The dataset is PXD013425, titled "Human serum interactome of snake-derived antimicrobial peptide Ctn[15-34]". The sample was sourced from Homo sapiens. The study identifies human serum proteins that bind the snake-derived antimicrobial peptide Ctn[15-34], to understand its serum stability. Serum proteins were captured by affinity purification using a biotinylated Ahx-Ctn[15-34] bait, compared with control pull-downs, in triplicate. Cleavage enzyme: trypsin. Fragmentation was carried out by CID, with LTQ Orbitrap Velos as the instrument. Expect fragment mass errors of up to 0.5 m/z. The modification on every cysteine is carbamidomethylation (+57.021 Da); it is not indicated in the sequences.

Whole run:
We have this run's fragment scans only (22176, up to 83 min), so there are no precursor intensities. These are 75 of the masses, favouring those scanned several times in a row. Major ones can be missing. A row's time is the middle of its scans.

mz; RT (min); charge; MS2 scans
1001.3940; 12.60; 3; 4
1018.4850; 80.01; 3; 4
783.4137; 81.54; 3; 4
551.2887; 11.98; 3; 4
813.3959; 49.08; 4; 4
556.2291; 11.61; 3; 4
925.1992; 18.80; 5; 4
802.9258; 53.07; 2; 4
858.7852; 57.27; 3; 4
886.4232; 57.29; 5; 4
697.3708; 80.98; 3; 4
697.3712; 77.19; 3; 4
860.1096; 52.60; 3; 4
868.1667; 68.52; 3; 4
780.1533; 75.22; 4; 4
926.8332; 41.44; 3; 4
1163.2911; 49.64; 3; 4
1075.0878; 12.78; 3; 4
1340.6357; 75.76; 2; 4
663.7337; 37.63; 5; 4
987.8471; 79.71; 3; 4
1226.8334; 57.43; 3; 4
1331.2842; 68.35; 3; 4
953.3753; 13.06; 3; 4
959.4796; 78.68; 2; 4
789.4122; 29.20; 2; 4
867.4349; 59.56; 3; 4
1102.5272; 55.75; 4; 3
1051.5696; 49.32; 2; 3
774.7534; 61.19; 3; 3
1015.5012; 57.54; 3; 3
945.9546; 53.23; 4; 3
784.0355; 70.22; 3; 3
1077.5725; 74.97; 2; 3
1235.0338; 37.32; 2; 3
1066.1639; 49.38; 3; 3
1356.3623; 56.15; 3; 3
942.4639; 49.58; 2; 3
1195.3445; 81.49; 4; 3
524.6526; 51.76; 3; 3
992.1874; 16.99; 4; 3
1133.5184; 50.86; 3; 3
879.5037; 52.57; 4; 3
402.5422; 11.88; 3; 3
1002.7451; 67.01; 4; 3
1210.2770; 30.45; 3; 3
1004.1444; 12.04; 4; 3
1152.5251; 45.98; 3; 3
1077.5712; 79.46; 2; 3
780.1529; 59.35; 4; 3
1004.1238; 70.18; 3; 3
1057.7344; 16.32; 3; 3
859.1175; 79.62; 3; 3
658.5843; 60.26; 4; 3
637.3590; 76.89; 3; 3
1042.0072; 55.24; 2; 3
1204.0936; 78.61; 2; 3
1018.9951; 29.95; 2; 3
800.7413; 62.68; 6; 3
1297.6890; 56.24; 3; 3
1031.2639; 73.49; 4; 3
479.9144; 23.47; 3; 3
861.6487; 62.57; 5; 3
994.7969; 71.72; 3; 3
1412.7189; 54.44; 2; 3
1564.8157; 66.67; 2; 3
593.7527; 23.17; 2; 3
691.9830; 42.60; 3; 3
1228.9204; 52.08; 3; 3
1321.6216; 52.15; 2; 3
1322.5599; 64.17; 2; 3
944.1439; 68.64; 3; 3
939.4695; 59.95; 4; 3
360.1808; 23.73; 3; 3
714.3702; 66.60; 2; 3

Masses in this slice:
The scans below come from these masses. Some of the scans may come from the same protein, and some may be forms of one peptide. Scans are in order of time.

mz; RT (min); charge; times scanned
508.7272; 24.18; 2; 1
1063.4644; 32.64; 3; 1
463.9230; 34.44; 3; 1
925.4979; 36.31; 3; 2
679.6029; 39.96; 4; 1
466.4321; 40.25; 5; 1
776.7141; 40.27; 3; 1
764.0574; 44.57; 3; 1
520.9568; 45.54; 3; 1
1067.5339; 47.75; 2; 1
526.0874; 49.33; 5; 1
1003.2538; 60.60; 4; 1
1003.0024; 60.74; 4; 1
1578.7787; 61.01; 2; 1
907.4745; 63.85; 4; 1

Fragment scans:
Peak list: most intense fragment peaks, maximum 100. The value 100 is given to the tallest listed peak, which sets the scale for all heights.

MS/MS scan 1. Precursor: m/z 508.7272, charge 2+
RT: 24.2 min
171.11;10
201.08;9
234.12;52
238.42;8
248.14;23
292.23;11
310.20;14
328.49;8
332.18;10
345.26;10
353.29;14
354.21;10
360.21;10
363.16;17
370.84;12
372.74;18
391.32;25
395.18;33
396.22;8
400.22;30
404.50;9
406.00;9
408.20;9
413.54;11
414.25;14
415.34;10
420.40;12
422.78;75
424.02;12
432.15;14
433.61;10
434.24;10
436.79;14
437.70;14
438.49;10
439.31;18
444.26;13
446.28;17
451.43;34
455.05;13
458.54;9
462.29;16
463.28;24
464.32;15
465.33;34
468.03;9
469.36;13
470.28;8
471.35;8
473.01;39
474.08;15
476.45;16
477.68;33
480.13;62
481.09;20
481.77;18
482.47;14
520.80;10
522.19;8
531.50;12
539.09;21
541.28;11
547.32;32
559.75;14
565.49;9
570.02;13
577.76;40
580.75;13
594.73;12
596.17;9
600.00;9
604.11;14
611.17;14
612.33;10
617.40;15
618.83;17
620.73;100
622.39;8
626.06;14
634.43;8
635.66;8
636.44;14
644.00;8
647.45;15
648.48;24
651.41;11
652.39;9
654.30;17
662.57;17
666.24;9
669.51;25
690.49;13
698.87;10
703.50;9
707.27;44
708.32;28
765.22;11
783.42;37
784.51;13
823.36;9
Leading candidate: DGHCALESK
P(correct): 99%
Interpreted peaks:
234.12  y(2)
238.42  y(4)++
310.20  b(3)
363.16  y(3)
422.78  y(7)++
451.43  y(8)++
541.28  b(5)
547.32  y(5)
654.30  b(6)
707.27  y(6)
783.42  b(7)
784.51  b(7) M+1

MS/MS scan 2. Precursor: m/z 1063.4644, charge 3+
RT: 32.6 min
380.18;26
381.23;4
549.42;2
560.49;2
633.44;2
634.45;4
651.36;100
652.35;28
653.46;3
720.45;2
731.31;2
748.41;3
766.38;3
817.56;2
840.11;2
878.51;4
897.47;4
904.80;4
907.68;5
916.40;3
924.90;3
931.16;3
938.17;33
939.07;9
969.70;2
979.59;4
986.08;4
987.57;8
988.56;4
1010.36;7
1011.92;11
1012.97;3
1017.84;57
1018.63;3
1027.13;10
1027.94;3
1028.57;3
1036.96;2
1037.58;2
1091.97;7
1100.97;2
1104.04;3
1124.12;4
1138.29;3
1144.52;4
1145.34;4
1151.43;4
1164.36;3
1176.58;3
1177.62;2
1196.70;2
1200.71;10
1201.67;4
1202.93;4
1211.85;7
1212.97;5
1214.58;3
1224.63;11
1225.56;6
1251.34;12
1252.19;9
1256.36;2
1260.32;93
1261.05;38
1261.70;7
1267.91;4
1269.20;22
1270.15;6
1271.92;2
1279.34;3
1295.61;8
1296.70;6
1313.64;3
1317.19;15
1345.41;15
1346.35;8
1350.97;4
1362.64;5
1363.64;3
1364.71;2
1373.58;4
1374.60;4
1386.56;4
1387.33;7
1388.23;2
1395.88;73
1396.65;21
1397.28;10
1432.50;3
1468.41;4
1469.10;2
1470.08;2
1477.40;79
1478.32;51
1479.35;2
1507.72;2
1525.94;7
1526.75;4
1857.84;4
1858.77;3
Leading candidate: HPYTGPSCSQVVPVCRPNPCQN[Deamidated]GATCSR via the M+1 peak
P(correct): 50%
Could also be: HPYTGPSCSQVVPVCRPN[Deamidated]PCQN[Deamidated]GATCSR (20%); HPYTGPSCSQVVPVCRPNPCQ[Deamidated]N[Deamidated]GATCSR (15%); something unlisted (15%)
Interpreted peaks (first sequence):
380.18  b(3)-H2O
381.23  b(3)-H2O M+1
651.36  y(6)
652.35  y(6) M+1
766.38  y(7)
938.17  y(16)++
987.57  y(17)++ or b(9)
1017.84  y(27)+++
1036.96  y(18)++
1100.97  y(19)++
1144.52  y(20)++
1151.43  y(10)
1214.58  b(11)
1224.63  y(21)++
1260.32  b(22)-H2O++
1269.20  b(22)++
1295.61  b(12)-H2O
1296.70  b(12)-H2O M+1
1313.64  b(12)
1345.41  y(24)++ or y(12)-NH3
1362.64  y(12)
1363.64  y(12) M+1
1395.88  y(25)++
1477.40  y(26)++

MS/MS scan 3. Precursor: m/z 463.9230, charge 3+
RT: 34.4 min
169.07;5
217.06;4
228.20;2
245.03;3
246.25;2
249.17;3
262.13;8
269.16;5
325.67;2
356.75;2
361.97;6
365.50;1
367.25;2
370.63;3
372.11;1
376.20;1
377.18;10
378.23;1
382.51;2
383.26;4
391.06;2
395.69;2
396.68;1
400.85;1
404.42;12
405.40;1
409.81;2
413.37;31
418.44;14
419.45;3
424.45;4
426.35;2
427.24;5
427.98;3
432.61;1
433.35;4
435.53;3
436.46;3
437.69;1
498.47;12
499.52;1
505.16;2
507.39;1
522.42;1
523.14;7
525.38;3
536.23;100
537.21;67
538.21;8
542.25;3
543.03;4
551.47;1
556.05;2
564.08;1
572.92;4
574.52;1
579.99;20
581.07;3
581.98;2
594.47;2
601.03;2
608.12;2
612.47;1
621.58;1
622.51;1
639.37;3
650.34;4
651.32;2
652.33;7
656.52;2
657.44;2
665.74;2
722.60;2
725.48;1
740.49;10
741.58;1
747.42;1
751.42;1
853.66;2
Leading candidate: VKLIANTLCN[Deamidated]SR
P(correct): 98%
Interpreted peaks:
228.20  b(2)
262.13  y(2)
269.16  y(4)++
377.18  y(3)
378.23  y(3) M+1
418.44  b(8)-H2O++
427.24  b(8)++
433.35  y(7)++
498.47  b(9)-H2O++
537.21  y(4)
538.21  y(4) M+1
639.37  b(6)
650.34  y(5)
651.32  y(5) M+1
740.49  b(7)
741.58  b(7) M+1

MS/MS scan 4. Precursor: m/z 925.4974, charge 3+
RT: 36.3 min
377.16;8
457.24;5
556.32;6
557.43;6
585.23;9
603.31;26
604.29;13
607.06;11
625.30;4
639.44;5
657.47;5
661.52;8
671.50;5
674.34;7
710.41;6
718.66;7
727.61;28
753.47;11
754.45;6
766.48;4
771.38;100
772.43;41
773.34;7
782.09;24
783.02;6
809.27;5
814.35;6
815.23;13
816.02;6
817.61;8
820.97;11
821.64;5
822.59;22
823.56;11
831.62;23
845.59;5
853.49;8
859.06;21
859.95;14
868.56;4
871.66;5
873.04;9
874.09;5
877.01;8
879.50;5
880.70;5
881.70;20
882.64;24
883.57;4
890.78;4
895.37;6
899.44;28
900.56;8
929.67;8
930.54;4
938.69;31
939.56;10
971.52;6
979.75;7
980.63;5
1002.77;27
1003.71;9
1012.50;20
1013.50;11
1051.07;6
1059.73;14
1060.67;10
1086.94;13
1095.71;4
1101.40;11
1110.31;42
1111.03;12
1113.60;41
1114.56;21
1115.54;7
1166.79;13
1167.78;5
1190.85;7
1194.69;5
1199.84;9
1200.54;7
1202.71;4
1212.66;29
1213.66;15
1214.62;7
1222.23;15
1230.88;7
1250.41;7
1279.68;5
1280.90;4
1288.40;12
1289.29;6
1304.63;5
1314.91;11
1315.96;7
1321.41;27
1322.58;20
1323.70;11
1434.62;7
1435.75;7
Leading candidate: KTPAPQPQAPPPQPTQPLQ[Deamidated]PKAQ[Deamidated]AGAK
P(correct): 40%
Could also be: KTPAPQPQAPPPQ[Deamidated]PTQPLQPKAQ[Deamidated]AGAK (15%); KTPAPQ[Deamidated]PQAPPPQPTQPLQPKAQ[Deamidated]AGAK (10%); KTPAPQPQ[Deamidated]APPPQPTQPLQPKAQ[Deamidated]AGAK (10%); something unlisted (25%)
Too few site-determining ions to place the modification firmly.
Interpreted peaks (first sequence):
457.24  y(5)-H2O
674.34  y(7)
753.47  y(8)-H2O
771.38  y(8)
772.43  y(8) M+1
822.59  y(16)-H2O++
831.62  y(16)++
881.70  b(17)++
1002.77  b(19)++
1051.07  b(20)++
1110.31  y(11)
1113.60  b(11)
1114.56  b(11) M+1
1314.91  b(26)++ or y(26)-H2O++

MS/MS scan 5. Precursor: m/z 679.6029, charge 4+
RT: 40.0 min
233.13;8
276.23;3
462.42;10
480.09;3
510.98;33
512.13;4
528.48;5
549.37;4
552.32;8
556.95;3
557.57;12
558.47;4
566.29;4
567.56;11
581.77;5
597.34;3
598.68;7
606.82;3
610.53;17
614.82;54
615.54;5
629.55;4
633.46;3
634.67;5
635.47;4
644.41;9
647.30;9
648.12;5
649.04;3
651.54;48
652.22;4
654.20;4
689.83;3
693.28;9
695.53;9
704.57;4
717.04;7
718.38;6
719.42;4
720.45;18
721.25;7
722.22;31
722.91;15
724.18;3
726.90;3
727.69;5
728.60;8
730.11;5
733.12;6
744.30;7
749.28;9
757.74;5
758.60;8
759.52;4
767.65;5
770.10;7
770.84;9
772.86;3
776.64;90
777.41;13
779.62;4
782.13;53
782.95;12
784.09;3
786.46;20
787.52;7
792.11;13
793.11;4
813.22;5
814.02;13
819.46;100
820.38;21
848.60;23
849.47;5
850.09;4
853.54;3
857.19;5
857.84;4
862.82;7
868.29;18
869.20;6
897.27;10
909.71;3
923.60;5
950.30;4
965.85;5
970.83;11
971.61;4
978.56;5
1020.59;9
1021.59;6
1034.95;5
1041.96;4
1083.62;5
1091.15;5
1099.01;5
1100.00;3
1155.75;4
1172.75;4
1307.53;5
Leading candidate: IFKYSHYNERDEIPHNDIALLK
P(correct): 99%
Interpreted peaks:
462.42  y(8)++
510.98  y(9)++
552.32  b(4)
557.57  y(5)
558.47  y(5) M+1
567.56  y(10)++
644.41  b(15)+++
693.28  y(17)+++
722.22  y(18)+++
767.65  y(13)++
776.64  b(6) or y(19)+++
782.13  b(19)+++
786.46  y(7)
787.52  y(7) M+1
792.11  b(12)++
819.46  y(20)+++
848.60  b(13)++
868.29  y(21)+++
897.27  b(14)++
923.60  y(8)
970.83  y(16)++
1020.59  y(9)
1021.59  y(9) M+1

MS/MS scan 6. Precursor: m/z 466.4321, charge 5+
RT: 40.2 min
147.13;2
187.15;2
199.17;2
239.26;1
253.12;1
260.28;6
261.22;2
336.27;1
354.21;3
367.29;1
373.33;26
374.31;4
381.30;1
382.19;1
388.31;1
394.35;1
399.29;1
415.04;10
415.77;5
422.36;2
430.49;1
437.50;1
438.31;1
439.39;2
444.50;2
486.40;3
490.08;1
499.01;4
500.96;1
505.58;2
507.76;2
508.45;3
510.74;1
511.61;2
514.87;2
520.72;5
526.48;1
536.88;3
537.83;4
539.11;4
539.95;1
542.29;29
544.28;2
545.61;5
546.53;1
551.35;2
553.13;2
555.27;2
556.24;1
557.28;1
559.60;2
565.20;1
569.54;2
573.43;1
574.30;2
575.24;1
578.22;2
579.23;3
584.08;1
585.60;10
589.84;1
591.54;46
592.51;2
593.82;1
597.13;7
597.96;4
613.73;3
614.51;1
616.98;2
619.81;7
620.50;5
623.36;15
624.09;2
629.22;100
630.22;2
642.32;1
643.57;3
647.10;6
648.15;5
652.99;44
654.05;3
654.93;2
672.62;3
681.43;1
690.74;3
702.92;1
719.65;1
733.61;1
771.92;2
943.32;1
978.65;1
Leading candidate: YSHYN[Deamidated]ERDEIPHNDIALLK
P(correct): 55%
Could also be: YSHYNERDEIPHN[Deamidated]DIALLK (30%); something unlisted (15%)
Too few site-determining ions to place the modification firmly.
Interpreted peaks (first sequence):
147.13  y(1)
260.28  y(2)
373.33  y(3)
374.31  y(3) M+1
551.35  b(4)
585.60  b(14)-H2O+++ or b(14)-NH3+++
591.54  b(14)+++
629.22  b(15)+++
652.99  b(16)+++
672.62  y(6)
771.92  b(12)++

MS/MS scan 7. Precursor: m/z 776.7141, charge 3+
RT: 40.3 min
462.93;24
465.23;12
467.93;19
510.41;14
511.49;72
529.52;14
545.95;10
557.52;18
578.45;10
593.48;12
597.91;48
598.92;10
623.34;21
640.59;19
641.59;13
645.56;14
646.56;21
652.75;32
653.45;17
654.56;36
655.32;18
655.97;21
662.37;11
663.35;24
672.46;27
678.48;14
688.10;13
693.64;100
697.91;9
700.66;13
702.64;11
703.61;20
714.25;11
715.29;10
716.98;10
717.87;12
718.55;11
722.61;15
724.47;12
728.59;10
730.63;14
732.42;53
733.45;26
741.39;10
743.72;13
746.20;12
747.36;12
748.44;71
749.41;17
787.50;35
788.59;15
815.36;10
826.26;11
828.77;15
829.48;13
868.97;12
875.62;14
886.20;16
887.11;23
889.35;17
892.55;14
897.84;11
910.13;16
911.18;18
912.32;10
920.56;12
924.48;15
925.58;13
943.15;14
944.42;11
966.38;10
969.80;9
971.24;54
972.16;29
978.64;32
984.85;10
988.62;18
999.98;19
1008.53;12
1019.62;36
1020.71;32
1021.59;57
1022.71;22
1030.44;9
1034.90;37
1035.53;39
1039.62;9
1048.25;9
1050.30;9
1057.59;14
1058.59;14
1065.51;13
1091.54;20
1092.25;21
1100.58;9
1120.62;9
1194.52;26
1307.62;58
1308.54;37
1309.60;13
Compared with scan 5, this peptide measures about 387.26 Da lighter. Recurring here: scan 5's y(5), y(16)++ and y(17)+++. Moved by the same mass, divided by the ion's charge: that scan's b(13)++ to 654.56 (b(10)++ here), b(19)+++ to 652.75 (b(16)+++ here).
Leading candidate: YSHYNERDEIPHN[Deamidated]DIALLK
P(correct): 99%
Interpreted peaks:
511.49  y(9)++
557.52  y(5)
597.91  b(9)++
652.75  b(16)+++
654.56  b(10)++
672.46  y(6)
693.64  y(17)+++
787.50  y(7)
788.59  y(7) M+1
924.48  y(8)
943.15  b(15)++
971.24  y(16)++
978.64  b(16)++
1021.59  y(9)
1022.71  y(9) M+1
1034.90  b(17)++
1039.62  y(17)++
1065.51  b(8)
1091.54  b(18)++
1194.52  b(9)
1307.62  b(10)
1308.54  b(10) M+1

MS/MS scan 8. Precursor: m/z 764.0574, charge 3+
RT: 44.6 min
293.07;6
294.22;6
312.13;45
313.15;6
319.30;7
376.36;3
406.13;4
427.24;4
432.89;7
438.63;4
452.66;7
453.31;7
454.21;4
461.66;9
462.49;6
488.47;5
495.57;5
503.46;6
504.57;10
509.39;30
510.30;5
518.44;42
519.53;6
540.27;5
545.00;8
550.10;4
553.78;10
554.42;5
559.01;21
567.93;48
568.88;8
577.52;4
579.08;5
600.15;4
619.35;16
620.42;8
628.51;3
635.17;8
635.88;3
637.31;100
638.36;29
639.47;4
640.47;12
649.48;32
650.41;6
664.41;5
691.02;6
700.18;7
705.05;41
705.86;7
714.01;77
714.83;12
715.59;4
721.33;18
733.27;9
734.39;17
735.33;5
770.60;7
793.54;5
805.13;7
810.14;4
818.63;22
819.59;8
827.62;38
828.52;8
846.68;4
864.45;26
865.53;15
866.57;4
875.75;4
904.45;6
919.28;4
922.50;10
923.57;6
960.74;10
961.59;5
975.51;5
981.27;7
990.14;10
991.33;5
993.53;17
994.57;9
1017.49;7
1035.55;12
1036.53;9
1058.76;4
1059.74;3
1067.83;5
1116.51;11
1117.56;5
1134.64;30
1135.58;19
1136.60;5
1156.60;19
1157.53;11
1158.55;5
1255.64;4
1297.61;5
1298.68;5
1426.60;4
Leading candidate: EGAIHREELVYELNPLDHR
P(correct): 99%
Interpreted peaks:
294.22  y(2)-H2O
312.13  y(2)
427.24  y(3)
461.66  b(8)++
509.39  b(9)-H2O++
518.44  b(9)++
540.27  y(4)
559.01  b(10)-H2O++
567.93  b(10)++
619.35  y(5)-H2O or y(10)-H2O++
628.51  y(10)++
637.31  y(5)
638.36  y(5) M+1
640.47  b(11)-H2O++
649.48  b(11)++
664.41  b(6)
705.05  b(12)-H2O++
714.01  b(12)++
721.33  y(18)+++
734.39  y(6)-NH3
735.33  y(6)-NH3 M+1
770.60  b(13)++
793.54  b(7)
818.63  b(14)-H2O++
827.62  b(14)++
864.45  y(7)
865.53  y(7) M+1
904.45  b(8)-H2O
922.50  b(8)
960.74  y(15)++
975.51  y(8)-H2O
990.14  b(17)++
993.53  y(8)
994.57  y(8) M+1
1035.55  b(9)
1036.53  b(9) M+1
1134.64  b(10)
1135.58  b(10) M+1
1156.60  y(9)
1157.53  y(9) M+1
1255.64  y(10)
1297.61  b(11)
1298.68  b(11) M+1

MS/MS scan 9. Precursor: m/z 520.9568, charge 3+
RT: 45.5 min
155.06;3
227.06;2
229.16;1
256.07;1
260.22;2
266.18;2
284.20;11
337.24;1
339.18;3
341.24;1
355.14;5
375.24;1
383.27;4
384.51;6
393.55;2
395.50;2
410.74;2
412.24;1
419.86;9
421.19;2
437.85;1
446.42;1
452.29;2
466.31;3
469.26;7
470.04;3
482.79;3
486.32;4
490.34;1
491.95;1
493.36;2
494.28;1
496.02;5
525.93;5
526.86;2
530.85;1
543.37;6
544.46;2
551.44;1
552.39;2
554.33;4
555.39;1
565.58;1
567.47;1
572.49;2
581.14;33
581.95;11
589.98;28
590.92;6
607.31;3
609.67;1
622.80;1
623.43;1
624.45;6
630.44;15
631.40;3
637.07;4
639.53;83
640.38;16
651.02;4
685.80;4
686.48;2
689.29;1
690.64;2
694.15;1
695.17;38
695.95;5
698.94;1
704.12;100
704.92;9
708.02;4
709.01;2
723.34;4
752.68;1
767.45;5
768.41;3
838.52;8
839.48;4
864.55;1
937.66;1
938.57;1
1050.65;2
Leading candidate: GPEVQLVAHSPWLK
P(correct): 99%
Interpreted peaks:
155.06  b(2)
284.20  b(3)
383.27  b(4)
419.86  y(7)++
466.31  b(9)++
469.26  y(8)++
493.36  b(5)-H2O
525.93  y(9)++
543.37  y(4)
544.46  y(4) M+1
581.14  y(10)-H2O++
589.98  y(10)++
607.31  b(6)-NH3
624.45  b(6)
630.44  y(5)
631.40  y(5) M+1
639.53  y(11)++
695.17  y(12)-H2O++
704.12  y(12)++
708.02  b(13)++
723.34  b(7)
767.45  y(6)
768.41  y(6) M+1
838.52  y(7)
839.48  y(7) M+1

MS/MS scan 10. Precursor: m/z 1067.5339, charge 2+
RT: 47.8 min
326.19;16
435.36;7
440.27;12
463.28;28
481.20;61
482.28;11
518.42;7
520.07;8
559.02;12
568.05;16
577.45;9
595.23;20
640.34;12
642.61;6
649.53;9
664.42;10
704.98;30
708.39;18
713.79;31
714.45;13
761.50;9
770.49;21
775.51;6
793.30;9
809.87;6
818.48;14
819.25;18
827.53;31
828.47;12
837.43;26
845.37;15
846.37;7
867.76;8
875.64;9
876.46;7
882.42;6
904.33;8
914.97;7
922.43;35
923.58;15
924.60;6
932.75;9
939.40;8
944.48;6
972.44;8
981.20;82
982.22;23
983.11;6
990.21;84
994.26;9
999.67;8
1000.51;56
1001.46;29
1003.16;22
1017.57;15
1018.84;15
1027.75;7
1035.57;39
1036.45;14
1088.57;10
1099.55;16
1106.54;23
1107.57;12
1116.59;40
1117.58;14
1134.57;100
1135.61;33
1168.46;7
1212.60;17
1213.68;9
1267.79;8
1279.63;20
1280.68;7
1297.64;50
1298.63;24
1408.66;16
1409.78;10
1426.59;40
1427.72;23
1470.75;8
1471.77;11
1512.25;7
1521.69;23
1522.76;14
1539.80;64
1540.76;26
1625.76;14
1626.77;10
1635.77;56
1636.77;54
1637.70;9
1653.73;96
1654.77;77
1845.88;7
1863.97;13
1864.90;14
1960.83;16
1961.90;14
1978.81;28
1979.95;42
Compared with scan 8, the neutral mass is about 156.10 Da lighter. Shared peaks include that scan's b(9)++, b(10), b(11), b(11)++, b(12)++, b(13)++, b(14)++ and b(17)++. Shifted by that mass: that scan's y(5) to 481.20 (y(4) here), y(7) to 708.39 (y(6) here), y(8) to 837.43 (y(7) here), y(9) to 1000.51 (y(8) here), y(10) to 1099.55 (y(9) here).
Leading candidate: EGAIHREELVYELNPLDH
P(correct): 99%
Interpreted peaks:
463.28  y(4)-H2O
481.20  y(4)
482.28  y(4) M+1
518.42  b(9)++
595.23  y(5)
649.53  b(11)++
664.42  b(6)
708.39  y(6)
713.79  b(12)++
770.49  b(13)++
775.51  b(7)-H2O
793.30  b(7)
827.53  b(14)++
837.43  y(7)
882.42  y(14)++
904.33  b(8)-H2O
922.43  b(8)
923.58  b(8) M+1
990.21  b(17)++
1000.51  y(8)
1001.46  y(8) M+1
1003.16  y(17)++
1017.57  b(9)-H2O
1035.57  b(9)
1036.45  b(9) M+1
1099.55  y(9)
1106.54  a(10)
1116.59  b(10)-H2O
1134.57  b(10)
1135.61  b(10) M+1
1212.60  y(10)
1213.68  y(10) M+1
1279.63  b(11)-H2O
1297.64  b(11)
1298.63  b(11) M+1
1408.66  b(12)-H2O
1409.78  b(12)-H2O M+1
1426.59  b(12)
1427.72  b(12) M+1
1470.75  y(12)
1521.69  b(13)-H2O
1539.80  b(13)
1540.76  b(13) M+1
1626.77  y(13)
1635.77  b(14)-H2O
1636.77  b(14)-H2O M+1
1653.73  b(14)
1654.77  b(14) M+1
1845.88  b(16)-H2O
1863.97  b(16)
1864.90  b(16) M+1

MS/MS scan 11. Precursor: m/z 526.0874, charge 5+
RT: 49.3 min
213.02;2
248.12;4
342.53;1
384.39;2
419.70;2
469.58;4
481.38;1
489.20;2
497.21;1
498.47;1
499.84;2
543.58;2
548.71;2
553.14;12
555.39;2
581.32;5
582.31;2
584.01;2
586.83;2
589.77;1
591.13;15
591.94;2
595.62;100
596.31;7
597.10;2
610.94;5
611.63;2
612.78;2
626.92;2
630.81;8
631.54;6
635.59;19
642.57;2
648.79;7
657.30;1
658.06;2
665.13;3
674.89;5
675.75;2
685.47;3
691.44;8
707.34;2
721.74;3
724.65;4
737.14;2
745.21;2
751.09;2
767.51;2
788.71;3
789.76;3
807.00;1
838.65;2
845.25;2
Leading candidate: SCGLHQLLRGPEVQLVAHSPWLK via the M+1 peak
P(correct): 75%
Could also be: SCGLHQ[Deamidated]LLRGPEVQLVAHSPWLK (10%); something unlisted (15%)
Interpreted peaks (first sequence):
248.12  b(2)
384.39  y(6)++
553.14  b(10)-H2O++
591.13  b(16)-H2O+++ or b(16)-NH3+++
674.89  b(12)++
691.44  y(18)+++
724.65  b(13)++
767.51  y(6)
788.71  b(14)++

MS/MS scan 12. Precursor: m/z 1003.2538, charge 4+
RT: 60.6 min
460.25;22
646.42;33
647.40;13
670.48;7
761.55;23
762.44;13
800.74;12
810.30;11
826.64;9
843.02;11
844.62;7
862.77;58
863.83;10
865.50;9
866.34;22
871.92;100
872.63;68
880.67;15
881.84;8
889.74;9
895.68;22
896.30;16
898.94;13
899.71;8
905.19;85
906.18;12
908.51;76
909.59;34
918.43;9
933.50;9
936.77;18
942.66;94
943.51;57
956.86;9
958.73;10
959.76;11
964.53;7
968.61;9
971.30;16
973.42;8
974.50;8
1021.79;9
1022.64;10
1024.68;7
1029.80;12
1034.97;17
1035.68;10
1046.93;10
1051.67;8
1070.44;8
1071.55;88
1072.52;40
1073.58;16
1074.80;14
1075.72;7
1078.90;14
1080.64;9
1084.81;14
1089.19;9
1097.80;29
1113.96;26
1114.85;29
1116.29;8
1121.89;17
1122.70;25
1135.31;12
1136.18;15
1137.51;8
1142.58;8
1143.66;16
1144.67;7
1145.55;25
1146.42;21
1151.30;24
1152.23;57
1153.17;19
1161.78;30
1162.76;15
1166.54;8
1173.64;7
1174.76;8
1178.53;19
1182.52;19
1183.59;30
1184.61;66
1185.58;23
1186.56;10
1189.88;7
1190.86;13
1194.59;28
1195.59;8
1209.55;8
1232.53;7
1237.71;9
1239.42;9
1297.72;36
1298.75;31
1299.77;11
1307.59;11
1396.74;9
Leading candidate: ADLEKLTSLSDRYVSHFETEGPHVLLYFDSVPTSR via the M+1 peak
P(correct): 40%
Could also be: ADLEKLTSLSDR[Deamidated]YVSHFETEGPHVLLYFDSVPTSR (35%); something unlisted (25%)
The extra dalton could be deamidation or an isotope peak.
Interpreted peaks (first sequence):
460.25  y(4)
646.42  y(6)
647.40  y(6) M+1
670.48  b(6)
761.55  y(7)
762.44  y(7) M+1
844.62  y(15)++
871.92  b(23)+++
905.19  b(24)+++
908.51  y(8)
909.59  y(8) M+1
942.66  b(25)+++
959.76  y(17)++
1071.55  y(9)
1072.52  y(9) M+1
1097.80  y(19)++
1161.78  b(20)++
1173.64  b(11)
1184.61  y(10)
1185.58  y(10) M+1
1209.55  y(21)++
1297.72  y(11)
1298.75  y(11) M+1
1396.74  y(12)

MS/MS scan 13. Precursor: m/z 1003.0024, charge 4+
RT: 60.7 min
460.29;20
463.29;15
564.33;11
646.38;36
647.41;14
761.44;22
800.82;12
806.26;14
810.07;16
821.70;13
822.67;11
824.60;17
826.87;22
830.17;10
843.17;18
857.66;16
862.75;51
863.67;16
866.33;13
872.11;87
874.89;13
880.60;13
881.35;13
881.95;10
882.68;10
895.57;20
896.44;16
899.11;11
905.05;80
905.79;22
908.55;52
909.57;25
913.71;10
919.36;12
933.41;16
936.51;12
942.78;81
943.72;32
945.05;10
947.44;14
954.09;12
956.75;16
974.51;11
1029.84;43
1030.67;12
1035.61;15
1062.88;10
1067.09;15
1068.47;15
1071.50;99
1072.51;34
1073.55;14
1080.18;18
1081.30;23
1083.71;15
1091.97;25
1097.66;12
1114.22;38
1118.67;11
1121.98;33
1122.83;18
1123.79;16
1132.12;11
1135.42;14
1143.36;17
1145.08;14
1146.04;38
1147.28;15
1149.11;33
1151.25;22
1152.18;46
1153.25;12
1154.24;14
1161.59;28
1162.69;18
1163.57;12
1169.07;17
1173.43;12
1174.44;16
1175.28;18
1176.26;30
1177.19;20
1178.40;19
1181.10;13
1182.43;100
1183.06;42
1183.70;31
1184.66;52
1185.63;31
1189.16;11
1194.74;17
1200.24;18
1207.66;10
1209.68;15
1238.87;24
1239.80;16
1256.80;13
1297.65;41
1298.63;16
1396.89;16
Leading candidate: ADLEKLTSLSDRYVSHFETEGPHVLLYFDSVPTSR
P(correct): 99%
Interpreted peaks:
460.29  y(4)
646.38  y(6)
647.41  y(6) M+1
761.44  y(7)
872.11  b(23)+++
905.05  b(24)+++
908.55  y(8)
909.57  y(8) M+1
942.78  b(25)+++
1071.50  y(9)
1072.51  y(9) M+1
1114.22  y(29)+++
1121.98  b(29)+++
1161.59  b(20)++
1184.66  y(10)
1185.63  y(10) M+1
1209.68  y(21)++
1238.87  b(22)++
1297.65  y(11)
1298.63  y(11) M+1
1396.89  y(12)

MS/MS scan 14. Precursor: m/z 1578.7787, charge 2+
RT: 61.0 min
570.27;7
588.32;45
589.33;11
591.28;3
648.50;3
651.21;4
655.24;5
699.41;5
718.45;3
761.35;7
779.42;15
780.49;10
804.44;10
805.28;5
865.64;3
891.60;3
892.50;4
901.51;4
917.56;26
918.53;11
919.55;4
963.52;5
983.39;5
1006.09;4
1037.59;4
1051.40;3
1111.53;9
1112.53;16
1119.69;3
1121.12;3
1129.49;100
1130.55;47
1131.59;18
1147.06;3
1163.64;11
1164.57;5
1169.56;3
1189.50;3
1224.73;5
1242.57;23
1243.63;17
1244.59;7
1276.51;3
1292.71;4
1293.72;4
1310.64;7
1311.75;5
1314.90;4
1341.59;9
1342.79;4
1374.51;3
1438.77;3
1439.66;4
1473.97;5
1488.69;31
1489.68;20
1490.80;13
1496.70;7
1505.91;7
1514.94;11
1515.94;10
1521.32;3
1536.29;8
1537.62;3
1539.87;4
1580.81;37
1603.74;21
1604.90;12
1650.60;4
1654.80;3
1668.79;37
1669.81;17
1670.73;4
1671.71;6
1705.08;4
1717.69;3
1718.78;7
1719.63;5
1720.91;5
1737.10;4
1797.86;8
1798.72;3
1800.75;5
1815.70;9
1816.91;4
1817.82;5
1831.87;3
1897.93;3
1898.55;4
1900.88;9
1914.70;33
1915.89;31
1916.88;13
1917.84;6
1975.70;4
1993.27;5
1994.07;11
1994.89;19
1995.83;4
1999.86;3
Leading candidate: KKEVYMPSSIFQDDFVIPDISEPGTWK
P(correct): 99%
Interpreted peaks:
570.27  y(5)-H2O
588.32  y(5)
589.33  y(5) M+1
699.41  y(6)-H2O
761.35  b(6)-H2O
779.42  b(6)
804.44  y(7)
805.28  y(7) M+1
917.56  y(8)
918.53  y(8) M+1
963.52  b(8)
1111.53  y(10)-H2O
1112.53  y(10)-NH3
1129.49  y(10)
1130.55  y(10) M+1
1163.64  b(10)
1164.57  b(10) M+1
1189.50  y(21)++
1242.57  y(11)
1243.63  y(11) M+1
1292.71  b(11)-H2O
1293.72  b(11)-NH3
1310.64  b(11)
1311.75  b(11) M+1
1341.59  y(12)
1438.77  b(12)
1488.69  y(13)
1489.68  y(13) M+1
1514.94  y(26)++
1603.74  y(14)
1604.90  y(14) M+1
1668.79  b(14)
1669.81  b(14) M+1
1718.78  y(15)
1719.63  y(15) M+1
1797.86  b(15)-H2O
1815.70  b(15)
1897.93  b(16)-NH3
1994.07  y(17)

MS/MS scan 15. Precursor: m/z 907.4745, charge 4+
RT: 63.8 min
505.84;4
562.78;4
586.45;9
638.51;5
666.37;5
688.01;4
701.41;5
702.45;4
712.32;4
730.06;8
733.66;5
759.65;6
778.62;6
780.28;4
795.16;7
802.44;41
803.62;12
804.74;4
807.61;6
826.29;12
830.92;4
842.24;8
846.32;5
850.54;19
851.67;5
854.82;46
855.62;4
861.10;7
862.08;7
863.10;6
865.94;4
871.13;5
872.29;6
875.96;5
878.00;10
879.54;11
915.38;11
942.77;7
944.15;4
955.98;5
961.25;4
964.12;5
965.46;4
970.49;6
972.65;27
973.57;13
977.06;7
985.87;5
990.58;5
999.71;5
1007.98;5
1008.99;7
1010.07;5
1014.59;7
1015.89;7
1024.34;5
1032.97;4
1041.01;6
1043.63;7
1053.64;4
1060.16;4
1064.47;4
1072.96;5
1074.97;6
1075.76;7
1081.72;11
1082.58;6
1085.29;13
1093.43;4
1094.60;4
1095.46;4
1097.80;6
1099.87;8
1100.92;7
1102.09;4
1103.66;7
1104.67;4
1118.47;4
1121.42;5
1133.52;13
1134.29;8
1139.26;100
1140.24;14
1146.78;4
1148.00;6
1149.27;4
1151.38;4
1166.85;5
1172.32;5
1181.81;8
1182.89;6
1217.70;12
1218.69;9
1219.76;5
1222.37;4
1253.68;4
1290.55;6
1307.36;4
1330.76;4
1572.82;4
Leading candidate: LVN[Deamidated]GQSHISLSKAEFQDALEKLNMGITDLQGLR
P(correct): 85%
Could also be: LVNGQ[Deamidated]SHISLSKAEFQDALEKLNMGITDLQGLR (10%)
Too few site-determining ions to place the modification firmly.
Interpreted peaks (first sequence):
586.45  y(5)
701.41  y(6)
730.06  y(13)++
802.44  y(7)
803.62  y(7) M+1
842.24  b(23)+++ or y(15)-H2O++
850.54  b(8)
851.67  b(8) M+1
944.15  y(17)++
972.65  y(9)
973.57  y(9) M+1
1081.72  y(19)++ or y(29)+++
1085.29  b(20)++
1103.66  y(10)
1104.67  y(10) M+1
1139.26  y(31)+++
1181.81  y(21)++
1217.70  y(11)
1218.69  y(11) M+1
1330.76  y(12)

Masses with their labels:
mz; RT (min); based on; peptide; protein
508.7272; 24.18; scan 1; DGHCALESK; HABP2
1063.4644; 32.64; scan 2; HPYTGPSCSQVVPVCRPNPCQN[Deamidated]GATCSR via the M+1 peak (modification uncertain); HABP2
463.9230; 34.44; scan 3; VKLIANTLCN[Deamidated]SR; HABP2
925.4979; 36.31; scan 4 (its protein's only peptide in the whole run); KTPAPQPQAPPPQPTQPLQ[Deamidated]PKAQ[Deamidated]AGAK (only a guess); TNRC18, if the peptide is right (rests on one peptide)
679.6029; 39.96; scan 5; IFKYSHYNERDEIPHNDIALLK; HABP2
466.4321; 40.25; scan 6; YSHYN[Deamidated]ERDEIPHNDIALLK (site uncertain); HABP2
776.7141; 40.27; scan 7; YSHYNERDEIPHN[Deamidated]DIALLK; HABP2
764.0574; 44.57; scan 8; EGAIHREELVYELNPLDHR; C4A (or a close relative)
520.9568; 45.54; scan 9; GPEVQLVAHSPWLK; C4A (or a close relative)
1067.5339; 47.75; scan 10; EGAIHREELVYELNPLDH; C4A (or a close relative)
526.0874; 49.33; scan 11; SCGLHQLLRGPEVQLVAHSPWLK via the M+1 peak (modification uncertain); C4A (or a close relative)
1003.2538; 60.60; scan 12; ADLEKLTSLSDRYVSHFETEGPHVLLYFDSVPTSR via the M+1 peak (only a guess); C4A (or a close relative), if the peptide is right
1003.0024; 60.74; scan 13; ADLEKLTSLSDRYVSHFETEGPHVLLYFDSVPTSR; C4A (or a close relative)
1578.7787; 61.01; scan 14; KKEVYMPSSIFQDDFVIPDISEPGTWK; C4A (or a close relative)
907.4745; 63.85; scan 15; LVN[Deamidated]GQSHISLSKAEFQDALEKLNMGITDLQGLR (site uncertain); C4A (or a close relative)

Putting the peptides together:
- Scans 1, 2, 3, 5, 6 and 7: 5 peptides of Factor VII-activating protease (HABP2, Q14520). These scans cover residues 140-167, 395-416, 421-429 and 469-480 of its 560 residues.
- Scans 8, 9, 10, 11, 13, 14 and 15: 7 peptides of Complement C4-A (C4A, P0C0L4). These scans cover residues 96-118, 188-214, 305-337, 936-954 and 1499-1533 of its 1744 residues. Each could also come from a close relative. Scan 12 may belong here too.